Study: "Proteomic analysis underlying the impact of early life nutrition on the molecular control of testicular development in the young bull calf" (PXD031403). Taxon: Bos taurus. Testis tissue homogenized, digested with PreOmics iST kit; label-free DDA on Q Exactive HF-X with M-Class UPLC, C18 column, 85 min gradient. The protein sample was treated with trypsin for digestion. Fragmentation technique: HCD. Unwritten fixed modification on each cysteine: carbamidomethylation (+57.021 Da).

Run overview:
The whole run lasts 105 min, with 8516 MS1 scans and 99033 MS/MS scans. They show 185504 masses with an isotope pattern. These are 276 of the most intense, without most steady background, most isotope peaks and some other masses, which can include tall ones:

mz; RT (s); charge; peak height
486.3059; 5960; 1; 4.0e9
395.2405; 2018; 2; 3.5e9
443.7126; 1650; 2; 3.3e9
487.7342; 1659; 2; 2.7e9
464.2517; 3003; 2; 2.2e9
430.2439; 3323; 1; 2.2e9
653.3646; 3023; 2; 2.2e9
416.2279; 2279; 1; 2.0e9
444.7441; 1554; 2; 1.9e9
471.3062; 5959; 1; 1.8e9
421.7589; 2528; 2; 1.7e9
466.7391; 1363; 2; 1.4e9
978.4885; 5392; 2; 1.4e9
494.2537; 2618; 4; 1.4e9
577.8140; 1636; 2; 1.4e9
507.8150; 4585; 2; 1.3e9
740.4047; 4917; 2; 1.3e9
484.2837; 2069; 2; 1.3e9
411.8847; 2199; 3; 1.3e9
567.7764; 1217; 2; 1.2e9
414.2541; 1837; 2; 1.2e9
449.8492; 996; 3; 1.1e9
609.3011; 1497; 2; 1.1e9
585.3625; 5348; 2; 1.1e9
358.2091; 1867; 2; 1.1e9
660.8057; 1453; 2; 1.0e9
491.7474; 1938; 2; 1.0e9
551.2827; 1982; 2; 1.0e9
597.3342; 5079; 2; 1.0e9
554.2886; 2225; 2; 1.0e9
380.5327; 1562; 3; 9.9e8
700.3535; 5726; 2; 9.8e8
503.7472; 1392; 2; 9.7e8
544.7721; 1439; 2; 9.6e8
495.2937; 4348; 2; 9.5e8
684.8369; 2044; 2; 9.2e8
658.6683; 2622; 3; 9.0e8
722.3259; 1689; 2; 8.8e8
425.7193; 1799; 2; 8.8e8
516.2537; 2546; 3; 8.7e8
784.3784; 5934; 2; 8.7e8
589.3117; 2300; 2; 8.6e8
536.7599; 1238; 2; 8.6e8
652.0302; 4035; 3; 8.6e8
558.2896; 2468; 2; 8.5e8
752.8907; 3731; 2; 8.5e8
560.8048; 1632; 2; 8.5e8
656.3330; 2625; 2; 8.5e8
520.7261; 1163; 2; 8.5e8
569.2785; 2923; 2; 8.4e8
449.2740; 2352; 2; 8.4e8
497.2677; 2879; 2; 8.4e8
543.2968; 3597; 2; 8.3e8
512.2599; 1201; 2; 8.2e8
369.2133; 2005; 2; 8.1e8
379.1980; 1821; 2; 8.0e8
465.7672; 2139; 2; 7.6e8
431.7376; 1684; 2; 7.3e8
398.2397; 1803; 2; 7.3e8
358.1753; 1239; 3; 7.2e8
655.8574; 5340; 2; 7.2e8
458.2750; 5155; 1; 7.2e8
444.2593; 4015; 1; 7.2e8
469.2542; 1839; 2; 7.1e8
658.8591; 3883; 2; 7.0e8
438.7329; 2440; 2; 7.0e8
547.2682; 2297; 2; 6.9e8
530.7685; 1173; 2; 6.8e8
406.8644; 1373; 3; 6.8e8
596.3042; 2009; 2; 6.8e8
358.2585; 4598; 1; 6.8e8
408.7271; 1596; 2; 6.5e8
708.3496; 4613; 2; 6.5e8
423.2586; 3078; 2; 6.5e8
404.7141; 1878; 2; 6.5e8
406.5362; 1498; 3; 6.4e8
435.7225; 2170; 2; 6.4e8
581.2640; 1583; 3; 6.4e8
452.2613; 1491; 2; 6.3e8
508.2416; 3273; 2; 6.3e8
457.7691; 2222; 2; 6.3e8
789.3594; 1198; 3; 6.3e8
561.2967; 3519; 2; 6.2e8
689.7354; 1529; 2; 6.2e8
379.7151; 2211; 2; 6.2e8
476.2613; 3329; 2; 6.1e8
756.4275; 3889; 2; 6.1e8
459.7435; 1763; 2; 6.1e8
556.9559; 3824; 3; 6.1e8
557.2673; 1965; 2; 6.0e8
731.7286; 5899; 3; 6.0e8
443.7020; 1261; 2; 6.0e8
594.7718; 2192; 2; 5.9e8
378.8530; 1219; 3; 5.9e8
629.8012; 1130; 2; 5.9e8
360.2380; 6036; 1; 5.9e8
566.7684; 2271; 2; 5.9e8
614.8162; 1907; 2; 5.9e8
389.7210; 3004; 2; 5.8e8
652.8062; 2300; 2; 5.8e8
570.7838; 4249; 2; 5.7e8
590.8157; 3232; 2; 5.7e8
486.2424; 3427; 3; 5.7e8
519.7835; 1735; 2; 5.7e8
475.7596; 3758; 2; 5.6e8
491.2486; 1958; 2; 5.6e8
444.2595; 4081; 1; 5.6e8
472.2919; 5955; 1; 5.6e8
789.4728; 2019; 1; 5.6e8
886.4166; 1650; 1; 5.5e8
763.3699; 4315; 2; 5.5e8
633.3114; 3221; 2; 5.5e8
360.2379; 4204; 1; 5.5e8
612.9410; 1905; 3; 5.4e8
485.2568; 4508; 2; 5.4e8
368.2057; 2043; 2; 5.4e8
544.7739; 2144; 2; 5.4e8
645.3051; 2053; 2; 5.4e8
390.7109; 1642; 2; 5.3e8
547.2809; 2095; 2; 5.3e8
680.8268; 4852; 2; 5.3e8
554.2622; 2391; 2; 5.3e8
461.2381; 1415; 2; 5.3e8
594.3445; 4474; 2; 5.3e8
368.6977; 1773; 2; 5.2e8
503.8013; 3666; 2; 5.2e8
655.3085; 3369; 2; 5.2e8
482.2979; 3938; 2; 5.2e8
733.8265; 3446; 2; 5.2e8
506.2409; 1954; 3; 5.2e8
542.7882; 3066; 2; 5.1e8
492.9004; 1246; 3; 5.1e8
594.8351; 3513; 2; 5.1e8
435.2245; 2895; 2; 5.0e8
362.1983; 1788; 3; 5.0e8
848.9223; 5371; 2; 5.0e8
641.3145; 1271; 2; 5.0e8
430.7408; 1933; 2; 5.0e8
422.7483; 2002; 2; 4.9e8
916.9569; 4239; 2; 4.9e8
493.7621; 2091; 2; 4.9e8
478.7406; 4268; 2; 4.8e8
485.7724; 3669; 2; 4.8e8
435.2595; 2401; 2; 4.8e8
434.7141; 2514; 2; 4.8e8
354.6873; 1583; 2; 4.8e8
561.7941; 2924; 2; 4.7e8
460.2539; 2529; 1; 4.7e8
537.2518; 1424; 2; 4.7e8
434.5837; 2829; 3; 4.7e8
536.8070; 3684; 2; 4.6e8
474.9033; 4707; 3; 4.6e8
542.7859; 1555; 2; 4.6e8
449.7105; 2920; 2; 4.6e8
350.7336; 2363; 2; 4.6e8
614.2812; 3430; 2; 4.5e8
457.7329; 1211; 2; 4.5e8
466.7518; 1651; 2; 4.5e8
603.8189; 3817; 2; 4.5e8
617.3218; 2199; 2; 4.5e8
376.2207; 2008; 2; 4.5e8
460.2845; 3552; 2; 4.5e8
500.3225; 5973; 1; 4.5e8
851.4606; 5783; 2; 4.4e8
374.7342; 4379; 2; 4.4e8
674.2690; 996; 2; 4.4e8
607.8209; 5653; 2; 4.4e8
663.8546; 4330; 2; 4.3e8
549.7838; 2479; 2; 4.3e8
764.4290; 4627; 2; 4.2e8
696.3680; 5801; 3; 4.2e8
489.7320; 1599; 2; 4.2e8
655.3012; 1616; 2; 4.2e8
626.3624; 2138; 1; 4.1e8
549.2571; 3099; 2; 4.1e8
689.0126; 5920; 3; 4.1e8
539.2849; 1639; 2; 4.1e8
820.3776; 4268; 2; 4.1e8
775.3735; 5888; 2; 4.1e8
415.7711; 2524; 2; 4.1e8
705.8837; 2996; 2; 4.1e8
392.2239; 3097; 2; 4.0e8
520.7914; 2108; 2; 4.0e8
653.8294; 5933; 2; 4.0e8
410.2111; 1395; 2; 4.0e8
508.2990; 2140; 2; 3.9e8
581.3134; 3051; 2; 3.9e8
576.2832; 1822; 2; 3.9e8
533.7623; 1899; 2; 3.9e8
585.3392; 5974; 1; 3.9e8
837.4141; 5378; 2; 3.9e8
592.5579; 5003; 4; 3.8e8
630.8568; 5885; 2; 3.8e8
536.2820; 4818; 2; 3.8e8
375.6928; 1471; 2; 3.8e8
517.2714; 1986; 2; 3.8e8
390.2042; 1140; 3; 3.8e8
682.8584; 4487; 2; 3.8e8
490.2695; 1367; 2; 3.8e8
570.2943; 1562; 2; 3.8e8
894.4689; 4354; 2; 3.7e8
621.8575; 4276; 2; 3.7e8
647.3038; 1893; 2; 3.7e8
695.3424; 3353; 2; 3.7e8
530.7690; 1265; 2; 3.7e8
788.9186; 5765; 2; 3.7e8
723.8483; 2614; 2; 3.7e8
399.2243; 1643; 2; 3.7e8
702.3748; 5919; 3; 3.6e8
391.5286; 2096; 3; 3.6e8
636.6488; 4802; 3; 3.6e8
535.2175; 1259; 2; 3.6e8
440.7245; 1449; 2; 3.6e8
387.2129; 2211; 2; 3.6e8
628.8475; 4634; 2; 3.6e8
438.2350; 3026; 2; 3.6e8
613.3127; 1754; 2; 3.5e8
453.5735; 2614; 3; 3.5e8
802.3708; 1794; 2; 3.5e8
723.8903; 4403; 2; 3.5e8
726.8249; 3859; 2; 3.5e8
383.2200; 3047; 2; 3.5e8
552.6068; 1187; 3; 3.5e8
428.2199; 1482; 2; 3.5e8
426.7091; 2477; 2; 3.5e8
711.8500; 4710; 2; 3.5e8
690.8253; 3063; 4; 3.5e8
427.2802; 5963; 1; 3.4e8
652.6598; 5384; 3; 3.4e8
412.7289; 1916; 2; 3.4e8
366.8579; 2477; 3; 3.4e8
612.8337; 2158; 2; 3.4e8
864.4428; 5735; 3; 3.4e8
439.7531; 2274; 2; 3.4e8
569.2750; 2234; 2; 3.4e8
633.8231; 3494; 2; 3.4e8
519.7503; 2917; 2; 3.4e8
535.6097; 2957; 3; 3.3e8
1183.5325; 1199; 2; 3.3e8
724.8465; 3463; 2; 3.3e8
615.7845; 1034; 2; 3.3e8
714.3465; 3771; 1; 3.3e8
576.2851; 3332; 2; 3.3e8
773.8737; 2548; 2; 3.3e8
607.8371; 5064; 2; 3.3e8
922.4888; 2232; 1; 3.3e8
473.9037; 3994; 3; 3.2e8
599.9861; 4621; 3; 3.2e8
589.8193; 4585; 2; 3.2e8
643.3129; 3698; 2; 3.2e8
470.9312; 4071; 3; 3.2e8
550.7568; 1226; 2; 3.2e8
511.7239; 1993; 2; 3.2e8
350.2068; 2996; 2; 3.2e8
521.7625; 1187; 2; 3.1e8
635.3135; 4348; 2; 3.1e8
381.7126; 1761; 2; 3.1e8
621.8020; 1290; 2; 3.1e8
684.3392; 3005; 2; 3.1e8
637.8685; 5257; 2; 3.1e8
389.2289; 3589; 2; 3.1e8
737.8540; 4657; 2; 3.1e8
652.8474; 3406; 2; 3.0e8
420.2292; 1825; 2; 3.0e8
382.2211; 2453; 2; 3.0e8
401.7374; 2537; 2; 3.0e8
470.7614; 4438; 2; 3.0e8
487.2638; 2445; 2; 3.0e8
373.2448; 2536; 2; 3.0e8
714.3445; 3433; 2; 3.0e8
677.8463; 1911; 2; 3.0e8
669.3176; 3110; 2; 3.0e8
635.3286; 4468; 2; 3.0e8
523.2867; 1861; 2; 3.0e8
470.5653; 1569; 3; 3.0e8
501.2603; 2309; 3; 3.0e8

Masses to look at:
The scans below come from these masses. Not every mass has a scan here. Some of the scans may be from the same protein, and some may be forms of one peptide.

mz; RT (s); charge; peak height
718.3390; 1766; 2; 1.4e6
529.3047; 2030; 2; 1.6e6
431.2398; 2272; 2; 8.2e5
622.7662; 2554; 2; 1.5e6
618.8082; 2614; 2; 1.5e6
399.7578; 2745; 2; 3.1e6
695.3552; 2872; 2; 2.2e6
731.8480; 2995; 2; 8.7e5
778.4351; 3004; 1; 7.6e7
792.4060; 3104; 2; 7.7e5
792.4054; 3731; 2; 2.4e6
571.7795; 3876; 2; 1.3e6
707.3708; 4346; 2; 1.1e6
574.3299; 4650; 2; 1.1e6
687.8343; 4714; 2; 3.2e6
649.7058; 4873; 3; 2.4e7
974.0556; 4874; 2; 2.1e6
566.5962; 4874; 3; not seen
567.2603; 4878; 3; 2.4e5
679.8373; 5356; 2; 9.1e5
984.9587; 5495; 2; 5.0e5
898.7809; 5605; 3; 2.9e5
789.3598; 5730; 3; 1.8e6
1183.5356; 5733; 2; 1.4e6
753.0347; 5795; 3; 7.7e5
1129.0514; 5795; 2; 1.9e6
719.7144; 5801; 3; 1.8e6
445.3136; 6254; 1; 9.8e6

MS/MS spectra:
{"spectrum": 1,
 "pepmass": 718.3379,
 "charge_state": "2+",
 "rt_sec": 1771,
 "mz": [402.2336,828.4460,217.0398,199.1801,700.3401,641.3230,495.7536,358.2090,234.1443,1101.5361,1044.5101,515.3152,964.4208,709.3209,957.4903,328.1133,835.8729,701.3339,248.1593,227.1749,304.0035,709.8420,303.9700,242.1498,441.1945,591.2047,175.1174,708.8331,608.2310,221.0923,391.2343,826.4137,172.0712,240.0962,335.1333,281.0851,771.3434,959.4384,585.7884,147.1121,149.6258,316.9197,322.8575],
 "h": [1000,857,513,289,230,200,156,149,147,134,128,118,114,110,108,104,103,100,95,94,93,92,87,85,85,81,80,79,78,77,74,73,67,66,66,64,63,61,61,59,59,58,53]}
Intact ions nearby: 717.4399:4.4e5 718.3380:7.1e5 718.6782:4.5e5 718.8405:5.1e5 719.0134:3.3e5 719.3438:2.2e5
Match: YGNGSEPSEIPASK - 0.99
Source protein: Ankyrin repeat and LEM domain-containing protein 2 (ANKLE2, E1BFD1)
Fragment matches:
mz,ion
147.11,y1
234.14,y2
402.23,y4
515.32,y5
828.45,y8
957.49,y9
1044.51,y10
1101.54,y11
221.09,b2
335.13,b3
608.23,b6
591.20,b6-NH3
709.32,parent-H2O++
172.07,internal-GN

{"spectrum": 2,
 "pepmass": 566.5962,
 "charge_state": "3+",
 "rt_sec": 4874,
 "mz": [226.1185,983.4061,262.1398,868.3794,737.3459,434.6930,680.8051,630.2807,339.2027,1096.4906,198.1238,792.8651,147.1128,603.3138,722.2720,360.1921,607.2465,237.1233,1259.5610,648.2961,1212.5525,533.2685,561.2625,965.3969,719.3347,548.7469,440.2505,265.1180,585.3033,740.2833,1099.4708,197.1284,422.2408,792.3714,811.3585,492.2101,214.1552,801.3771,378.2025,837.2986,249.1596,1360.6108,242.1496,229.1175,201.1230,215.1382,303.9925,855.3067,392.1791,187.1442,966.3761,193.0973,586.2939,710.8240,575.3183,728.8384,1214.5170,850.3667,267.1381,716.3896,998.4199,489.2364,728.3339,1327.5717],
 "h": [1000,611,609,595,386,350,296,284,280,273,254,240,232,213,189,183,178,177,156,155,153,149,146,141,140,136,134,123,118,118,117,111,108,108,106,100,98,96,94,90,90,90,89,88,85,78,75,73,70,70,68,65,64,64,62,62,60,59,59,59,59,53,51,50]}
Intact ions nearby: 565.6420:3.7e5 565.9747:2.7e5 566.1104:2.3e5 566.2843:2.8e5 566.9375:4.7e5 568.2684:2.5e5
Match: ERCLRDGCLFEDK - 0.90
Source protein: Calpain 14 (CAPN14, A0AAA9TYB7)
Fragment matches:
mz,ion
147.11,y1
262.14,y2
811.36,y6
868.38,y7
434.69,y7++
983.41,y8
492.21,y8++
850.37,y7-H2O
965.40,y8-H2O
966.38,y8-NH3

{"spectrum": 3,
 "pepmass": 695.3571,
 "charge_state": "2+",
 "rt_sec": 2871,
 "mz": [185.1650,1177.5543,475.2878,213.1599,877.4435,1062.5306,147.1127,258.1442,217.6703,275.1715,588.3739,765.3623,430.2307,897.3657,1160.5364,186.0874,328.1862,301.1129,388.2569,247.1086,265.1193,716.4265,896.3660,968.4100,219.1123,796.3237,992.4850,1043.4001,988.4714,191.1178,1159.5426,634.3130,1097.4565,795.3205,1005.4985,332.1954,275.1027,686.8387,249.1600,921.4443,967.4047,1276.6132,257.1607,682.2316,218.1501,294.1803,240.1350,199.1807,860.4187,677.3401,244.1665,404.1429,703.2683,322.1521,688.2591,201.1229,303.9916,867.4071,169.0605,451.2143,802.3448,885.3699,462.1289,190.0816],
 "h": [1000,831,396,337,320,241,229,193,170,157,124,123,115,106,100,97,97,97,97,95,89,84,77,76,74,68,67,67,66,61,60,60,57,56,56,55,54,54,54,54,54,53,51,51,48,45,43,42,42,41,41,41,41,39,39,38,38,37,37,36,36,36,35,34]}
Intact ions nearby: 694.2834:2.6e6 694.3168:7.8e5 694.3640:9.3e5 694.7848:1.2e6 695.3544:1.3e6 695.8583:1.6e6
Match: LVDGQCQ(deam)ISLQK - 0.99
Source protein: Complement C4 (C4, P01030)
Fragment matches:
mz,ion
147.11,y1
275.17,y2
388.26,y3
475.29,y4
588.37,y5
877.44,y7
1005.50,y8
1062.53,y9
1177.55,y10
1276.61,y11
213.16,b2
328.19,b3
802.34,b7
257.16,y2-H2O
258.14,y2-NH3
860.42,y7-NH3
988.47,y8-NH3
1159.54,y10-H2O
1160.54,y10-NH3
185.17,a2
686.84,parent-NH3++
186.09,internal-GQ
201.12,internal-IS
301.11,internal-DGQ

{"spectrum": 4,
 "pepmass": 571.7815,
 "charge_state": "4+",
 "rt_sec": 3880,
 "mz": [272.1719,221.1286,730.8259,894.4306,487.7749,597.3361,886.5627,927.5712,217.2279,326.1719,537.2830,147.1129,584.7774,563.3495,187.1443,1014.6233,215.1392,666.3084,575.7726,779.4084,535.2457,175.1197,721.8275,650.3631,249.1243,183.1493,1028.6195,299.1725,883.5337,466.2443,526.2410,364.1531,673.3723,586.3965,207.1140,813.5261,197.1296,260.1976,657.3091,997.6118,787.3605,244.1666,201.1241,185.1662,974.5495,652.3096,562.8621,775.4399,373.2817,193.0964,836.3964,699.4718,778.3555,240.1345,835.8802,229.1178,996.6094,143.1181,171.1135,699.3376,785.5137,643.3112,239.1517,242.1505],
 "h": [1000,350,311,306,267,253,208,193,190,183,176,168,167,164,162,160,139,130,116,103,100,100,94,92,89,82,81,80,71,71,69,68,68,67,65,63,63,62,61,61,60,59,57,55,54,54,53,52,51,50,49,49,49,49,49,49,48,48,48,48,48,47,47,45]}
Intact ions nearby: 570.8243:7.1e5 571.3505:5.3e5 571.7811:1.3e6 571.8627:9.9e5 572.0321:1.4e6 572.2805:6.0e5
Match: EGALHREEM(ox)VYELNPLDPR - 0.90
Source protein: a variant or close relative of Complement C4 (C4, P01030)
Fragment matches:
mz,ion
175.12,y1
272.17,y2
597.34,y5
299.17,y5++
535.25,b9++
584.78,b10++
666.31,b11++
730.83,b12++
787.36,b13++
526.24,b9-H2O++
575.77,b10-H2O++
657.31,b11-H2O++
721.83,b12-H2O++
778.36,b13-H2O++
835.88,b14-NH3++
242.15,internal-GAL
326.17,internal-PLD
Looks chimeric with: TFDEIASGFR (2+), giving b2 249.12, b3 364.15, y4 466.24, y5 537.28, y6 650.36, y7 779.41, y8 894.43

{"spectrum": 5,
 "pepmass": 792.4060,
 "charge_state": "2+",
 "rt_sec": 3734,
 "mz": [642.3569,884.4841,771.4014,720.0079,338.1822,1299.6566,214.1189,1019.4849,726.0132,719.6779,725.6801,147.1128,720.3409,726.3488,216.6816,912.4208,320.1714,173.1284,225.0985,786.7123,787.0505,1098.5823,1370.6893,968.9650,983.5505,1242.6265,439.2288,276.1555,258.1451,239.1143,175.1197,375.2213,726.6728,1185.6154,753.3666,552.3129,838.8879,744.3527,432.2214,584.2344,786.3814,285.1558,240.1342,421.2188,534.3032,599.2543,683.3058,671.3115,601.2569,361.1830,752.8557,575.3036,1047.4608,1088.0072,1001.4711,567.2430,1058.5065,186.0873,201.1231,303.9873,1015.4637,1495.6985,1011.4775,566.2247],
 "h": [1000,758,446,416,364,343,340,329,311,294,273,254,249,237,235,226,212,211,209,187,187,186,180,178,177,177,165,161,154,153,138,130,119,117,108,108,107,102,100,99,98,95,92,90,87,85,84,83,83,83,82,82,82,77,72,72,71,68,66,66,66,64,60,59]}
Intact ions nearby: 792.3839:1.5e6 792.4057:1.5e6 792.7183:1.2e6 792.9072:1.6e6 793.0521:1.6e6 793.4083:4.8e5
Match: VNAGGSDVLEPLAADR - 0.99
Source protein: Ankyrin repeat and LEM domain-containing protein 2 (ANKLE2, E1BFD1)
Fragment matches:
mz,ion
175.12,y1
361.18,y3
432.22,y4
642.36,y6
771.40,y7
884.48,y8
983.55,y9
1098.58,y10
1185.62,y11
1242.63,y12
1299.66,y13
1370.69,y14
214.12,b2
285.16,b3
601.26,b7
584.23,b7-NH3
683.31,b8-NH3
186.09,internal-AGG

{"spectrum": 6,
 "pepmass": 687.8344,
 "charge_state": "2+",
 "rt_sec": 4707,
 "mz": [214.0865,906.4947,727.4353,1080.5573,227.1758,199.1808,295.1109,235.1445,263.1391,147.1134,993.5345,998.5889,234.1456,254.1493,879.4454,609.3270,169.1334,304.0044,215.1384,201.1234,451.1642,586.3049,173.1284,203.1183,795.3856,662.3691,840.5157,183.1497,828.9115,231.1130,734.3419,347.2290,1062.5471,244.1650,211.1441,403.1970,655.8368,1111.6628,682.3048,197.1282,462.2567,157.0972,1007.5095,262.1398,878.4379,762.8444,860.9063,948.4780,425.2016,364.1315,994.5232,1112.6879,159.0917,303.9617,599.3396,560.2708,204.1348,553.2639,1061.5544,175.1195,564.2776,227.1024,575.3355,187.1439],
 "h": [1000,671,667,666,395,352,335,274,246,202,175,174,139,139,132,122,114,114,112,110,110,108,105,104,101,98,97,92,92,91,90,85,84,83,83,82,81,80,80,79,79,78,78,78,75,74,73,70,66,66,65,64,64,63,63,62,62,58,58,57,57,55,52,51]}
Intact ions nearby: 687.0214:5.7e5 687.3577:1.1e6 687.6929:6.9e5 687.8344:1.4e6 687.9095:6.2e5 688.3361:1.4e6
Match: FM(ox)SSPFSLDLSK - 0.99
Source protein: Complement C4 (C4, P01030)
Fragment matches:
mz,ion
147.11,y1
234.15,y2
347.23,y3
462.26,y4
575.34,y5
662.37,y6
906.49,y8
993.53,y9
1080.56,y10
295.11,b2
1062.55,y10-H2O
231.11,b2-CH4SO
364.13,b3-H2O
451.16,b4-H2O
655.84,parent-CH4SO++
560.27,internal-PFSLD
Looks chimeric with: LILPVGPAGGNQM(ox)LEQYDK (3+), giving b2 227.18, y2 262.14, y3 425.20, y4 553.26, y5 682.30, y6 795.39

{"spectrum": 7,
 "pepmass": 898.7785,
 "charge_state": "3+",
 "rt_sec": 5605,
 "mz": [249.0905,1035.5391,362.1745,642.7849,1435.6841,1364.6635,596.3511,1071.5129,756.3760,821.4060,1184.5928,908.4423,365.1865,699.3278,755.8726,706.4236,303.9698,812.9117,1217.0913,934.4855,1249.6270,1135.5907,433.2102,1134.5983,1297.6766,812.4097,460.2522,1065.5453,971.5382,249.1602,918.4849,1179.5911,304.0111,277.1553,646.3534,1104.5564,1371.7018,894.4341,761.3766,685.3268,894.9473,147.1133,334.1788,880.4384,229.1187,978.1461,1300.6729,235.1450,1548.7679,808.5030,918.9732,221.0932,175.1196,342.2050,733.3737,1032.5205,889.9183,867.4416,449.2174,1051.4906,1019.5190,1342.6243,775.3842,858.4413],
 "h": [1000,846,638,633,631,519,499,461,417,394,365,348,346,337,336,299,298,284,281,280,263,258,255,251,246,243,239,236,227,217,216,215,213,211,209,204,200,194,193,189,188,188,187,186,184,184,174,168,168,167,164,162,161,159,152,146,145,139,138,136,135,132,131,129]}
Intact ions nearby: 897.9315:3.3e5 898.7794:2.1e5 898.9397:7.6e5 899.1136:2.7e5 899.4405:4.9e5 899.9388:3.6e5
Match: YVSHFETEGPHILLYFDSVPTSR - 0.99
Source protein: a variant or close relative of Complement C4 (C4, P01030)
Fragment matches:
mz,ion
175.12,y1
460.25,y4
646.35,y6
761.38,y7
908.44,y8
1071.51,y9
1184.59,y10
1297.68,y11
1104.56,y19++
642.78,b11++
699.33,b12++
755.87,b13++
812.41,b14++
1217.09,b21++
235.15,a2
756.38,b13++ M+1
812.91,b14++ M+1
Looks chimeric with: M(ox)TLADDVTLDDLIM(ox)AK (2+), giving y1 147.11, b2 249.09, b3 362.17, y3 365.19, b4 433.21, y7 821.41, y8 934.49, y9 1035.54, y11 1249.63, y12 1364.66

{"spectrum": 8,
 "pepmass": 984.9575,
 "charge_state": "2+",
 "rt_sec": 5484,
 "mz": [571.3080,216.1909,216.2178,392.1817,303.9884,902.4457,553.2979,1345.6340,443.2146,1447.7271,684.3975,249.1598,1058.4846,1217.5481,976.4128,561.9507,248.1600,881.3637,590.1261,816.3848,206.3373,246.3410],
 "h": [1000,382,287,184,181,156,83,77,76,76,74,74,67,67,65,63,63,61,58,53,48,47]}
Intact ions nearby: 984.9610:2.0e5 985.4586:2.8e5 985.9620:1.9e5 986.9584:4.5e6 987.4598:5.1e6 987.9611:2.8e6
Match: YLDMTEQWSMLPPETK - 0.90
Source protein: a variant or close relative of Complement C4 (C4, P01030)
Fragment matches:
mz,ion
248.16,y2
571.31,y5
684.40,y6
1345.63,y11
392.18,b3
881.36,b7
553.30,y5-H2O
443.21,y8-NH3++
249.16,a2

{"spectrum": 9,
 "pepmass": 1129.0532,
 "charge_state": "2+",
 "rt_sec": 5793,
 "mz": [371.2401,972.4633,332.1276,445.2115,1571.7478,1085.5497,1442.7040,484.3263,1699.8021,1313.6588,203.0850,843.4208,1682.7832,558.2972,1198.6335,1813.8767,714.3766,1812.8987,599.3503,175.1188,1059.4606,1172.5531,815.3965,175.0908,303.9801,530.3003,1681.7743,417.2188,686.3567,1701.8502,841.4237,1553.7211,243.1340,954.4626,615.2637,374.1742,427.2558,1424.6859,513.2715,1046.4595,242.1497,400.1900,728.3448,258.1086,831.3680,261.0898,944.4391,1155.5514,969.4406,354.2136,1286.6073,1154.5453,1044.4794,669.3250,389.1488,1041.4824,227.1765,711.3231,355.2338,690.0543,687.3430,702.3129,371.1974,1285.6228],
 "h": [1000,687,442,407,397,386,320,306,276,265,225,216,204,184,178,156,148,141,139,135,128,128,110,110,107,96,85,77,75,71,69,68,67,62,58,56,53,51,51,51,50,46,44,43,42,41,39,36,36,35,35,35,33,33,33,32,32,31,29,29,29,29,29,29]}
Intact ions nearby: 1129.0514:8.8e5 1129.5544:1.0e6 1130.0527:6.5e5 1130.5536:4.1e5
Match: AMELLQEEDLIEEDDIPVR - 0.99
Source protein: Complement C4 (C4, P01030)
Fragment matches:
mz,ion
175.12,y1
371.24,y3
484.33,y4
599.35,y5
714.38,y6
843.42,y7
972.46,y8
1085.55,y9
1198.63,y10
1313.66,y11
1442.70,y12
1571.75,y13
1699.80,y14
1812.90,y15
203.09,b2
332.13,b3
445.21,b4
558.30,b5
686.36,b6
815.40,b7
944.44,b8
1059.46,b9
1172.55,b10
1285.62,b11
354.21,y3-NH3
954.46,y8-H2O
1424.69,y12-H2O
1553.72,y13-H2O
1682.78,y14-NH3
669.33,b6-NH3
1154.55,b10-H2O
175.09,a2
417.22,a4
530.30,a5
227.18,internal-LL
242.15,internal-LQ
243.13,internal-EL
258.11,internal-QE
261.09,internal-ME
355.23,internal-LLQ
374.17,internal-MEL
1155.55,b10-H2O M+1

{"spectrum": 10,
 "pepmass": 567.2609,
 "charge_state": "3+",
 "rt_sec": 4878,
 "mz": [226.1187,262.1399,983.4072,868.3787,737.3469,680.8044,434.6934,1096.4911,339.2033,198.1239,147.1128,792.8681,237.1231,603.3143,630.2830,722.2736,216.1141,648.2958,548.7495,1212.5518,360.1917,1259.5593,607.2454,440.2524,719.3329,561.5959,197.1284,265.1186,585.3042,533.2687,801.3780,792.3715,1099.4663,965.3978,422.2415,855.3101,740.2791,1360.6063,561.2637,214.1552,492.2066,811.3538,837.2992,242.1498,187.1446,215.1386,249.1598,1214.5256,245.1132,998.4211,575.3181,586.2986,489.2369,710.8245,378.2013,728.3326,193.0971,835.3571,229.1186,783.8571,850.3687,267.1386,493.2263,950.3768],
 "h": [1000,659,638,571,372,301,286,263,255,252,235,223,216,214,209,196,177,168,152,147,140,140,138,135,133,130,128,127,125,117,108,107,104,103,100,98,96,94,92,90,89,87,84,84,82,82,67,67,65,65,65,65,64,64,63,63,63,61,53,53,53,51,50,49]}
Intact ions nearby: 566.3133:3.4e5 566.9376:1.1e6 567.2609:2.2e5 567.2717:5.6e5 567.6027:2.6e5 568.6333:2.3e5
Match: no reliable match

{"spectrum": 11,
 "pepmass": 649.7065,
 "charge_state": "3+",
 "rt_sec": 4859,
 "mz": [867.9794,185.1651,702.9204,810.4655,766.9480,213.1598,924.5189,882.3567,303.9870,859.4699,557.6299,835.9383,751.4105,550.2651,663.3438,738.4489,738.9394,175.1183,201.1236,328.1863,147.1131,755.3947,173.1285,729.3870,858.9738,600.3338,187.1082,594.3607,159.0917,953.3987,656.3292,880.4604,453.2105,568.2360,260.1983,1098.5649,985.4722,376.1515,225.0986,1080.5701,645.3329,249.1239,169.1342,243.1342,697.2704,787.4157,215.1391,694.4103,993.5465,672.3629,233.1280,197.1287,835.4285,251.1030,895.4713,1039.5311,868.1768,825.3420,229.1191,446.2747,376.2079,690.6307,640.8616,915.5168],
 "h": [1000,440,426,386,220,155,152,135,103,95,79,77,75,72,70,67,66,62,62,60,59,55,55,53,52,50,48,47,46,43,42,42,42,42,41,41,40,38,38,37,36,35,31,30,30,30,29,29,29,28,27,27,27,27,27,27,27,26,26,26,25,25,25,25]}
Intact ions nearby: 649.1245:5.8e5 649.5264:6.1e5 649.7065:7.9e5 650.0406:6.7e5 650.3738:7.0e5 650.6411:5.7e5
Match: VLDSGAPIRIPVGPETLGR - 0.99
Source protein: ATP synthase F(1) complex catalytic subunit beta, mitochondrial (ATP5F1B, P00829)
Fragment matches:
mz,ion
175.12,y1
446.27,y4
672.36,y6
729.39,y7
702.92,y13++
766.95,y15++
810.47,y16++
867.98,y17++
924.52,y18++
213.16,b2
328.19,b3
694.41,y13-NH3++
858.97,y17-H2O++
859.47,y17-NH3++
915.52,y18-H2O++
185.17,a2
169.13,internal-PV-CO
197.13,internal-PV
201.12,internal-LD-CO
215.14,internal-TL
229.12,internal-LD

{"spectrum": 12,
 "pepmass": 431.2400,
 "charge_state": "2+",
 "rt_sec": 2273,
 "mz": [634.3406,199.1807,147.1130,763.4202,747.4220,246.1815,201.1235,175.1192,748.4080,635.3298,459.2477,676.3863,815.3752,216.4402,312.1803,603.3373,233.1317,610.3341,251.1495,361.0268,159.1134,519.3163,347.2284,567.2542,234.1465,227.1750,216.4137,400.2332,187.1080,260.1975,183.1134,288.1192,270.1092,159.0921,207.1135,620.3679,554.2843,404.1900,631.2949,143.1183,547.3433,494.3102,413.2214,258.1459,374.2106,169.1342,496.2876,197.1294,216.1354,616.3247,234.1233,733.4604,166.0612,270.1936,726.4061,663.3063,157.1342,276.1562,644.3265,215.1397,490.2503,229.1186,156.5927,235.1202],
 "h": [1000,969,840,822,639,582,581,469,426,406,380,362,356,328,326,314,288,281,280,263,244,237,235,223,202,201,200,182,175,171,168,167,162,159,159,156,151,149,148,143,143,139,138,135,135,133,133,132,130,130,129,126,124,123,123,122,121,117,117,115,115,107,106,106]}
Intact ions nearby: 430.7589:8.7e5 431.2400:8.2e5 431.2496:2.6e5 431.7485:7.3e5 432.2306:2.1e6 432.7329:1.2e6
Match: no reliable match

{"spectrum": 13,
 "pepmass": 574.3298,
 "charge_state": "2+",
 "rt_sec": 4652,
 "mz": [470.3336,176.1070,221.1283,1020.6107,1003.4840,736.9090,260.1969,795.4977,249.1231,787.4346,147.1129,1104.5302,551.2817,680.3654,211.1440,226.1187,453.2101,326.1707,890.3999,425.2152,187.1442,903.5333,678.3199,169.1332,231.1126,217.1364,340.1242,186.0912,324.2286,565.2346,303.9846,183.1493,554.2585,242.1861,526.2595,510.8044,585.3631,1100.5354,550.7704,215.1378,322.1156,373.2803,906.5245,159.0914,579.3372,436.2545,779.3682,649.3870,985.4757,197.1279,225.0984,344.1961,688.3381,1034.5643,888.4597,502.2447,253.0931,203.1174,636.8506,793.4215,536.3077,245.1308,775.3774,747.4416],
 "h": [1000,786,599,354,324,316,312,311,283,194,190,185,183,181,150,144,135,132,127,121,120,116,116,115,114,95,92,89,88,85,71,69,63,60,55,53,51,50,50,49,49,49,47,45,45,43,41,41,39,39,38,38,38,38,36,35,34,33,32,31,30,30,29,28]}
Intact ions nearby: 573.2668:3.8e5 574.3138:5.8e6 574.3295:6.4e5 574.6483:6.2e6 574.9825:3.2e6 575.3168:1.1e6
Match: IMGVNPYILK - 0.85
Source protein: Ubiquinol-cytochrome c reductase complex assembly factor 1 (UQCC1, A0AAA9RTE2)
Fragment matches:
mz,ion
147.11,y1
260.20,y2
373.28,y3
747.44,y6
903.53,y8
1034.56,y9
245.13,b2
775.38,b7
888.46,b8
242.19,y2-H2O
217.14,a2
Looks chimeric with: FTISDHPQPIDPLLK (3+), giving b2 249.12, y4 470.33, y5 585.36, y7 795.50, y9 1020.61

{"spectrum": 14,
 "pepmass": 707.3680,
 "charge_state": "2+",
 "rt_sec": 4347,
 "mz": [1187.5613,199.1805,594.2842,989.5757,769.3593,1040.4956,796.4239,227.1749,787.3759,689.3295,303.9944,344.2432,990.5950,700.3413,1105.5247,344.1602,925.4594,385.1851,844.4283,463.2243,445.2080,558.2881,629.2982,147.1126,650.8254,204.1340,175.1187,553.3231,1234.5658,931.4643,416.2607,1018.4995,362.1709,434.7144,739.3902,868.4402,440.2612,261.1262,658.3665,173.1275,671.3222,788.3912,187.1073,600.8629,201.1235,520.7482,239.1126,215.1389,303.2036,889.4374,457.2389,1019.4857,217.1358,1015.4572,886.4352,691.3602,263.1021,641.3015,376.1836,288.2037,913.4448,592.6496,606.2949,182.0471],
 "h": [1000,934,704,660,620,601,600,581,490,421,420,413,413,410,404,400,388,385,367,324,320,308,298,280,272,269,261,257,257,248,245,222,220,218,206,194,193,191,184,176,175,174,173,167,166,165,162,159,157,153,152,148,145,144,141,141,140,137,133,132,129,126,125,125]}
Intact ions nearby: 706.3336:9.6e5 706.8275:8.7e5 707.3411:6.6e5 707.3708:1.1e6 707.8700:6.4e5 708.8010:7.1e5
Match: ILFDEGWHQIR - 0.99
Source protein: Collagen alpha-1(XXI) chain (COL21A1, E1BHG5)
Fragment matches:
mz,ion
175.12,y1
288.20,y2
416.26,y3
553.32,y4
739.39,y5
796.42,y6
925.46,y7
1040.50,y8
520.75,y8++
1187.56,y9
594.28,y9++
650.83,y10++
227.17,b2
199.18,a2
376.18,internal-LFD
Looks chimeric with: HTFSGVASVESSSGEAFHVGK (3+), giving y1 147.11, y2 204.13, b2 239.11, y3 303.20, y4 440.26, y6 658.37, b7 700.34, b8 787.38, y8 844.43, y9 931.46, y10 1018.50, y11 1105.52, y12 1234.57

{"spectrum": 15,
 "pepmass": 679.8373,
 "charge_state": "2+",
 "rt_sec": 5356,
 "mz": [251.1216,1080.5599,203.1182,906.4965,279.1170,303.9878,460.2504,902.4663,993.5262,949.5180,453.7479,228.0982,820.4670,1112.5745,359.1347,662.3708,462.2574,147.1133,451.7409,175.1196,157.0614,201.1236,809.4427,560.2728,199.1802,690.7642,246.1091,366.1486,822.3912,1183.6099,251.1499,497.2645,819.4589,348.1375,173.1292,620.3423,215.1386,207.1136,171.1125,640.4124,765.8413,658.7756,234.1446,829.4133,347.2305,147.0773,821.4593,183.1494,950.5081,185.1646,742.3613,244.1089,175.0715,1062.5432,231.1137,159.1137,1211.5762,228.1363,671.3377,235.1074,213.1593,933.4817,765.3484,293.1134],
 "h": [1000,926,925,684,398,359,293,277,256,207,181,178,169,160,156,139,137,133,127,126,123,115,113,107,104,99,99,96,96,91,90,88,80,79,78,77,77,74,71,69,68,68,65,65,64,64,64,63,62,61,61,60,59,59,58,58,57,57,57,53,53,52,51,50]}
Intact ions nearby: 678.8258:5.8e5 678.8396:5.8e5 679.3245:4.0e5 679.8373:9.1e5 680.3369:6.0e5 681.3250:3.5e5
Against scan 6, the neutral mass is about 15.99 Da lighter. The peaks in common include that scan's y1, y2, y3, y4, y6, y8, y9 and y10. Moved by the same mass: that scan's b2 to 279.12.
Match: FMSSPFSLDLSK - 0.99
Source protein: Complement C4 (C4, P01030)
Fragment matches:
mz,ion
147.11,y1
234.14,y2
347.23,y3
462.26,y4
662.37,y6
809.44,y7
906.50,y8
453.75,y8++
993.53,y9
497.26,y9++
1080.56,y10
279.12,b2
366.15,b3
1062.54,y10-H2O
348.14,b3-H2O
251.12,a2
147.08,internal-SS-CO
157.06,internal-SS-H2O
173.13,internal-SL-CO
175.07,internal-SS
201.12,internal-SL
207.11,internal-FS-CO
235.11,internal-FS
560.27,internal-PFSLD

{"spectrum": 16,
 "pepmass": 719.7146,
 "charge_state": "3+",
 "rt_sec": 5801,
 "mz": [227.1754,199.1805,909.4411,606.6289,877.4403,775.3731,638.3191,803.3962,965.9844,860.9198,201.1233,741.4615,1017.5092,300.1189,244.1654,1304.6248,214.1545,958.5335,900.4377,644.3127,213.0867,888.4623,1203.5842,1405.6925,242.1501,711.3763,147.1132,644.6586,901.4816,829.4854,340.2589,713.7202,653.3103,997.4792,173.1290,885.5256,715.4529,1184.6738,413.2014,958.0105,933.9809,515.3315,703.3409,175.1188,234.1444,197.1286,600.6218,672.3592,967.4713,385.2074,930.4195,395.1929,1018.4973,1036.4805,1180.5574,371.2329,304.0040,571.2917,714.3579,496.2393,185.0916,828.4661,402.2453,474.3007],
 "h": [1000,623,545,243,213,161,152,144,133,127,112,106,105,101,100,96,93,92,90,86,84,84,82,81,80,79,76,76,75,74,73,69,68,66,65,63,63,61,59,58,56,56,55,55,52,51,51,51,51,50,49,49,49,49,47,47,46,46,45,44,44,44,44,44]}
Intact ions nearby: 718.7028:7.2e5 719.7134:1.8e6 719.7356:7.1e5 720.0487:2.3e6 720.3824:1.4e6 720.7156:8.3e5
Match: LLLPDSLTTWEIHGM(ox)SLSK - 0.99
Source protein: Complement C4 (C4, P01030)
Fragment matches:
mz,ion
147.11,y1
234.14,y2
638.32,y6
775.37,y7
888.46,y8
1017.51,y9
1203.58,y10
1304.62,y11
1405.69,y12
703.34,y12++
803.40,y14++
860.92,y15++
909.44,y16++
606.63,y16+++
965.98,y17++
227.18,b2
340.26,b3
711.38,y7-CH4SO
644.31,y11-NH3++
877.44,y16-CH4SO++
900.44,y16-H2O++
933.98,y17-CH4SO++
199.18,a2
713.72,parent-H2O+++
173.13,internal-SL-CO
185.09,internal-PD-CO
201.12,internal-SL
213.09,internal-PD
300.12,internal-PDS
413.20,internal-LPDS

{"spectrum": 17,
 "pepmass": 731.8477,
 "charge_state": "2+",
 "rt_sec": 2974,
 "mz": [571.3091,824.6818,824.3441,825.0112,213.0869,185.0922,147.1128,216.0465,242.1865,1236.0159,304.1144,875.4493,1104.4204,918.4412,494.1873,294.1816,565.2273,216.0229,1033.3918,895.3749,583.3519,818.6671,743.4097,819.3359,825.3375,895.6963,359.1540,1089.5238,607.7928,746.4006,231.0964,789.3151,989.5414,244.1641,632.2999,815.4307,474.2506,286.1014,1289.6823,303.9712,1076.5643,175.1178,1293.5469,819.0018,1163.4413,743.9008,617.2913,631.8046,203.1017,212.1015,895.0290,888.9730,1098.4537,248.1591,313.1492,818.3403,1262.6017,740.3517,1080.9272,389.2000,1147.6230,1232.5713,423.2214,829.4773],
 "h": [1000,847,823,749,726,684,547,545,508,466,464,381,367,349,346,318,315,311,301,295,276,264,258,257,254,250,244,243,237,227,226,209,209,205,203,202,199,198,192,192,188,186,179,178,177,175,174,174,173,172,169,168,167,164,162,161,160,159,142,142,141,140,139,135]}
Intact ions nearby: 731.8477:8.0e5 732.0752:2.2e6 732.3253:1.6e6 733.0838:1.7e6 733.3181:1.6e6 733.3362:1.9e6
Match: TEQWSM(ox)LPPETK - 0.99
Source protein: Complement C4 (C4, P01030)
Fragment matches:
mz,ion
147.11,y1
248.16,y2
474.25,y4
571.31,y5
918.44,y8
1232.57,y10
231.10,b2
359.15,b3
607.79,y10-H2O++
213.09,b2-H2O
203.10,a2
Looks chimeric with: TSDIFGSPVAAASPTAHPNKPK (3+), giving y2 244.16, b3 304.11, y5 583.35, y9 989.54, y11 1147.62, y13 1289.68

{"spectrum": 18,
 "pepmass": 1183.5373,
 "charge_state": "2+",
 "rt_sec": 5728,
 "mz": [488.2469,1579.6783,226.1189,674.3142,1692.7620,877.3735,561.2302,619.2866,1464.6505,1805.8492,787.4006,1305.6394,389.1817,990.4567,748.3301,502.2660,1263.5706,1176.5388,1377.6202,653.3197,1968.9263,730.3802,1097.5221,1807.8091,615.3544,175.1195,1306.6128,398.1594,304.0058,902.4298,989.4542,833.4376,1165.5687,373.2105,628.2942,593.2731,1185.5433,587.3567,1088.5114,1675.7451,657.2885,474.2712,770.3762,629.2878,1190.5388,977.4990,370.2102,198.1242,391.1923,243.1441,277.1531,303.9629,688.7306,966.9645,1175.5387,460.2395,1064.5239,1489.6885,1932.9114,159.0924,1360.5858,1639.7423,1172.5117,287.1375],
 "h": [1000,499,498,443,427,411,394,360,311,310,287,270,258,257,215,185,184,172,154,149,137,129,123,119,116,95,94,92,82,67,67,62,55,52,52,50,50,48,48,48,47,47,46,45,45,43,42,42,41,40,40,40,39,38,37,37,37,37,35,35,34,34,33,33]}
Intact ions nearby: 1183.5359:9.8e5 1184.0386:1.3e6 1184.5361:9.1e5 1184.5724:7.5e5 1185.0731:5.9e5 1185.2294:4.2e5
Match: GDPQYLLDSNSWIEEMPSER - 0.99
Source protein: Complement C4 (C4, P01030)
Fragment matches:
mz,ion
175.12,y1
391.19,y3
488.25,y4
619.29,y5
748.33,y6
877.37,y7
990.46,y8
1176.54,y9
1263.57,y10
1377.62,y11
1464.65,y12
1579.68,y13
1692.76,y14
1805.85,y15
1968.93,y16
1097.52,y18++
561.23,b5
674.31,b6
787.40,b7
902.43,b8
989.45,b9
1190.54,b11
1489.69,b13
287.14,y2-NH3
1360.59,y11-NH3
1675.75,y14-NH3
1088.51,y18-H2O++
657.29,b6-NH3
770.38,b7-NH3
1172.51,b11-H2O
198.12,internal-PQ-CO
226.12,internal-PQ
277.15,internal-YL
389.18,internal-PQY
502.27,internal-PQYL
615.35,internal-PQYLL
730.38,internal-PQYLLD
159.09,imm(W)

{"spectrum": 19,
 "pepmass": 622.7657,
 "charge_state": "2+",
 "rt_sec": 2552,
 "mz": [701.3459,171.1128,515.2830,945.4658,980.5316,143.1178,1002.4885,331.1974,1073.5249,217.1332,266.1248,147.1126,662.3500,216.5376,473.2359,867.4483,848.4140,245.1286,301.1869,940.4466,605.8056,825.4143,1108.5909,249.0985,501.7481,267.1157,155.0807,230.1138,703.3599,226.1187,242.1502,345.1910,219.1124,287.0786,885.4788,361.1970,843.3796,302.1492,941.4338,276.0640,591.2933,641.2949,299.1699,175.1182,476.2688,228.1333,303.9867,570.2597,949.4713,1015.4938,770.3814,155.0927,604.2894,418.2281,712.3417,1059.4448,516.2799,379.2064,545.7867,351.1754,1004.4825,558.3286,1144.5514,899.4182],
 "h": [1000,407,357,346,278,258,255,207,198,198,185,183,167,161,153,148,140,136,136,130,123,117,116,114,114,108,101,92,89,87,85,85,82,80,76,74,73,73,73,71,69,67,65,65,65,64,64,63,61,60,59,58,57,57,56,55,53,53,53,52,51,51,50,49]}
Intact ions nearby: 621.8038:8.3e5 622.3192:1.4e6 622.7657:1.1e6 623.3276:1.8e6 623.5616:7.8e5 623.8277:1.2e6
Match: GSCDYFPSPSK - 0.99
Source protein: Ankyrin repeat and LEM domain-containing protein 2 (ANKLE2, E1BFD1)
Fragment matches:
mz,ion
147.11,y1
331.20,y3
418.23,y4
515.28,y5
662.35,y6
825.41,y7
940.45,y8
287.08,b3-H2O
Looks chimeric with: VAAGPFPSTDGPK (2+), giving b2 171.11, b3 242.15, b4 299.17, y3 301.19, y6 604.29, y7 701.35, y8 848.41, y9 945.47, y10 1002.49, y11 1073.52

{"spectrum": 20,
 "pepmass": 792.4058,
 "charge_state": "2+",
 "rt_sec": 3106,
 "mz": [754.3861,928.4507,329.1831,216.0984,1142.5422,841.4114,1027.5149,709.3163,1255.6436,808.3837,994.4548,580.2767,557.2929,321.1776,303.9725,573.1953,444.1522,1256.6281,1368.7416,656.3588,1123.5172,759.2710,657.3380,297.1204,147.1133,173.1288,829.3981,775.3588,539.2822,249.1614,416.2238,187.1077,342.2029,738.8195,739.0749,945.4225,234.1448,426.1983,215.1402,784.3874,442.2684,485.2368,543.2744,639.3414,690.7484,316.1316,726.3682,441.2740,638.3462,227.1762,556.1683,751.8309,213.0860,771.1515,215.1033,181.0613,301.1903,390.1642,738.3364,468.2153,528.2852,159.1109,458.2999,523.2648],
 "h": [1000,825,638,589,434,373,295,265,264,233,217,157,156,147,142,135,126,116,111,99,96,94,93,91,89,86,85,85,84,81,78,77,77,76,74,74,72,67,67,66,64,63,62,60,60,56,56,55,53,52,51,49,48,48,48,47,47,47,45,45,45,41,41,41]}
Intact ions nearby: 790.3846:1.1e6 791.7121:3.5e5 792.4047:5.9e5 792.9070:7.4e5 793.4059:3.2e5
Match: SQLLDVSSPPSGSPGR - 0.99
Source protein: Ankyrin repeat and LEM domain-containing protein 2 (ANKLE2, E1BFD1)
Fragment matches:
mz,ion
416.22,y4
657.34,y7
754.39,y8
841.41,y9
928.45,y10
1027.51,y11
1142.54,y12
1255.64,y13
216.10,b2
329.18,b3
442.27,b4
557.29,b5
656.36,b6
539.28,b5-H2O
638.35,b6-H2O
639.34,b6-NH3
726.37,b7-NH3
301.19,a3
187.11,internal-VS
215.10,internal-DV
227.18,internal-LL
342.20,internal-LLD
426.20,internal-PPSGS
441.27,internal-LLDV

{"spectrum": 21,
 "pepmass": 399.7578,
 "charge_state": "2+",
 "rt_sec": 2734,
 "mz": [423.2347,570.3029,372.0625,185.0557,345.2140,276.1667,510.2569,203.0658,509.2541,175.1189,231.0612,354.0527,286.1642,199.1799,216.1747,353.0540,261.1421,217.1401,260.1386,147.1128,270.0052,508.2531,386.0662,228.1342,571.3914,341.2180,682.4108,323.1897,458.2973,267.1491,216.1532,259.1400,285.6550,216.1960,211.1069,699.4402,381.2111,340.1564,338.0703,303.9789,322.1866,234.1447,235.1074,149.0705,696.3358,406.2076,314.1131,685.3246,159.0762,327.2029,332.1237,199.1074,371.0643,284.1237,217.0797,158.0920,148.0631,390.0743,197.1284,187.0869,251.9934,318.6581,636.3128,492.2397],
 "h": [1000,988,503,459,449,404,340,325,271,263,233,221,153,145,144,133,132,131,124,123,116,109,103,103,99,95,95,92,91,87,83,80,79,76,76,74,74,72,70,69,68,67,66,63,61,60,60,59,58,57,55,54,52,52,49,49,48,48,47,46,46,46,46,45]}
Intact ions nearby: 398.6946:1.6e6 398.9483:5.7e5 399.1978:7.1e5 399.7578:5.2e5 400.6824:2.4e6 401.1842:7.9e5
Match: VQLLPTK - 0.90
Source protein: Collagen alpha-1(XXI) chain (COL21A1, E1BHG5)
Fragment matches:
mz,ion
147.11,y1
345.21,y3
458.30,y4
699.44,y6
228.13,b2
341.22,b3
327.20,y3-H2O
682.41,y6-NH3
211.11,b2-NH3

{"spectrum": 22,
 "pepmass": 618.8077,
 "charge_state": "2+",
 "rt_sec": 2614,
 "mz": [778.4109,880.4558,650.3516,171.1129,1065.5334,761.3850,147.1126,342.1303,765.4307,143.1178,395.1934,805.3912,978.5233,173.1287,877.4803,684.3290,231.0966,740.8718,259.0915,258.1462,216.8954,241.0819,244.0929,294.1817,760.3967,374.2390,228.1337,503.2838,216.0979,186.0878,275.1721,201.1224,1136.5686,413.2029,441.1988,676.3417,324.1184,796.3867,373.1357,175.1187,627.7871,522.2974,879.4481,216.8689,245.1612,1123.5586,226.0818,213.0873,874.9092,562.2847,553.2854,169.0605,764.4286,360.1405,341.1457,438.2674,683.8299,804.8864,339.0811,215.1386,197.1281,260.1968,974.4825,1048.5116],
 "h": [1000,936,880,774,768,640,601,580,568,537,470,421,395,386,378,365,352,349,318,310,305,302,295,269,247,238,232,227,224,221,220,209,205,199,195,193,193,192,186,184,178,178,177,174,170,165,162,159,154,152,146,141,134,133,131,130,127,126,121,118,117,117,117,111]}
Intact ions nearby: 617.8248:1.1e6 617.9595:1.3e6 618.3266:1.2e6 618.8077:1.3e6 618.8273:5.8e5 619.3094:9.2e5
Match: EETVQFEVQK - 0.99
Source protein: Collagen alpha-1(XXI) chain (COL21A1, E1BHG5)
Fragment matches:
mz,ion
147.11,y1
275.17,y2
374.24,y3
503.28,y4
650.35,y5
778.41,y6
877.48,y7
978.52,y8
259.09,b2
360.14,b3
258.15,y2-NH3
760.40,y6-H2O
761.39,y6-NH3
241.08,b2-H2O
342.13,b3-H2O
441.20,b4-H2O
231.10,a2

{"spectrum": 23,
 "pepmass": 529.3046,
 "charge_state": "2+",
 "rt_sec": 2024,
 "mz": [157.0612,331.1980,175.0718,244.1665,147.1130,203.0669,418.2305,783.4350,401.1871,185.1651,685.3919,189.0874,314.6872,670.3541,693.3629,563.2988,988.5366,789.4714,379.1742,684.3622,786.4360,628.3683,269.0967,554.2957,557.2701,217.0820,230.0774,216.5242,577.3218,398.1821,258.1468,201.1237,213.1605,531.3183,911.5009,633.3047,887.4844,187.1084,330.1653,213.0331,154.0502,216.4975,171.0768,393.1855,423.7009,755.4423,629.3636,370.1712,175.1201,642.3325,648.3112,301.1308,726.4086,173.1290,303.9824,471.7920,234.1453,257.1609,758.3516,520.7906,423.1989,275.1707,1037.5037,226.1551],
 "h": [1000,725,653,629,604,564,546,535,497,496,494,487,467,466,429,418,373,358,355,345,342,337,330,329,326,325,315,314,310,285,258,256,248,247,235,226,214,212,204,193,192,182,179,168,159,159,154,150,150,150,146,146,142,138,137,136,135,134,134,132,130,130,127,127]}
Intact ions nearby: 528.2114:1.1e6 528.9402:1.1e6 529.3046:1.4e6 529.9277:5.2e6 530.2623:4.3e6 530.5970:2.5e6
Match: DRAVDLIQK - 0.75
Source protein: Complement C4 (C4, P01030), if the peptide is right
Fragment matches:
mz,ion
147.11,y1
275.17,y2
471.79,y8++
557.27,b5
670.35,b6
783.44,b7
911.50,b8
257.16,y2-H2O
258.15,y2-NH3
755.44,a7
520.79,parent-NH3++
Looks chimeric with: SDPYHTTTGPLSPSK (3+), giving b2 203.07, y2 234.15, y3 331.20, y4 418.23, y5 531.32, y6 628.37, y7 685.39, y8 786.44, y9 887.48, y10 988.54

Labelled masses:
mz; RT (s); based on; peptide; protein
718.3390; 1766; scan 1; YGNGSEPSEIPASK; ANKLE2
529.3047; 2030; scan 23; DRAVDLIQK (uncertain); C4, if the peptide is right
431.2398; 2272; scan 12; unknown; -
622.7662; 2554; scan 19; GSCDYFPSPSK; ANKLE2
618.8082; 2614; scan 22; EETVQFEVQK; COL21A1
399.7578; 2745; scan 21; VQLLPTK; COL21A1
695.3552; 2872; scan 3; LVDGQCQ(deam)ISLQK; C4
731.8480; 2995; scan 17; TEQWSM(ox)LPPETK; C4
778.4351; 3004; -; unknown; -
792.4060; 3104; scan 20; SQLLDVSSPPSGSPGR; ANKLE2
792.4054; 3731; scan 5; VNAGGSDVLEPLAADR; ANKLE2
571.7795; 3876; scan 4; EGALHREEM(ox)VYELNPLDPR; a variant or close relative of C4
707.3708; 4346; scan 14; ILFDEGWHQIR; COL21A1
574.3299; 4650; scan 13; IMGVNPYILK; UQCC1
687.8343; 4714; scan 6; FM(ox)SSPFSLDLSK; C4
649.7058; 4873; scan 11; VLDSGAPIRIPVGPETLGR; ATP5F1B
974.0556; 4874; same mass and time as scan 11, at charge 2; VLDSGAPIRIPVGPETLGR; ATP5F1B
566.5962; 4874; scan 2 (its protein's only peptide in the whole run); ERCLRDGCLFEDK; CAPN14 (rests on one peptide)
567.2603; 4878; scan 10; unknown; -
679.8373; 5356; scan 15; FMSSPFSLDLSK; C4
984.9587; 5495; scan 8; YLDMTEQWSMLPPETK; a variant or close relative of C4
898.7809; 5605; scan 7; YVSHFETEGPHILLYFDSVPTSR; a variant or close relative of C4
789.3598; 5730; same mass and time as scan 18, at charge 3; GDPQYLLDSNSWIEEMPSER; C4
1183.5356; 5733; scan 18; GDPQYLLDSNSWIEEMPSER; C4
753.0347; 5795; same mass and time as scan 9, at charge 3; AMELLQEEDLIEEDDIPVR; C4
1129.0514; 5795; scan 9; AMELLQEEDLIEEDDIPVR; C4
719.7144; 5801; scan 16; LLLPDSLTTWEIHGM(ox)SLSK; C4
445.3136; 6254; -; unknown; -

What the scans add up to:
- Scans 1, 5, 19 and 20: 4 peptides of Ankyrin repeat and LEM domain-containing protein 2 (ANKLE2, E1BFD1). These scans cover residues 259-269, 776-791, 823-836 and 902-917 of its 1017 residues.
- Scans 3, 4, 6, 7, 8, 9, 15, 16, 17 and 18: 9 peptides of Complement C4 (C4, P01030) or of its close relatives. Scan 23 may belong here too.
- Scans 14, 21 and 22: 3 peptides of Collagen alpha-1(XXI) chain (COL21A1, E1BHG5). These scans cover residues 247-253, 343-353 and 396-405 of its 921 residues.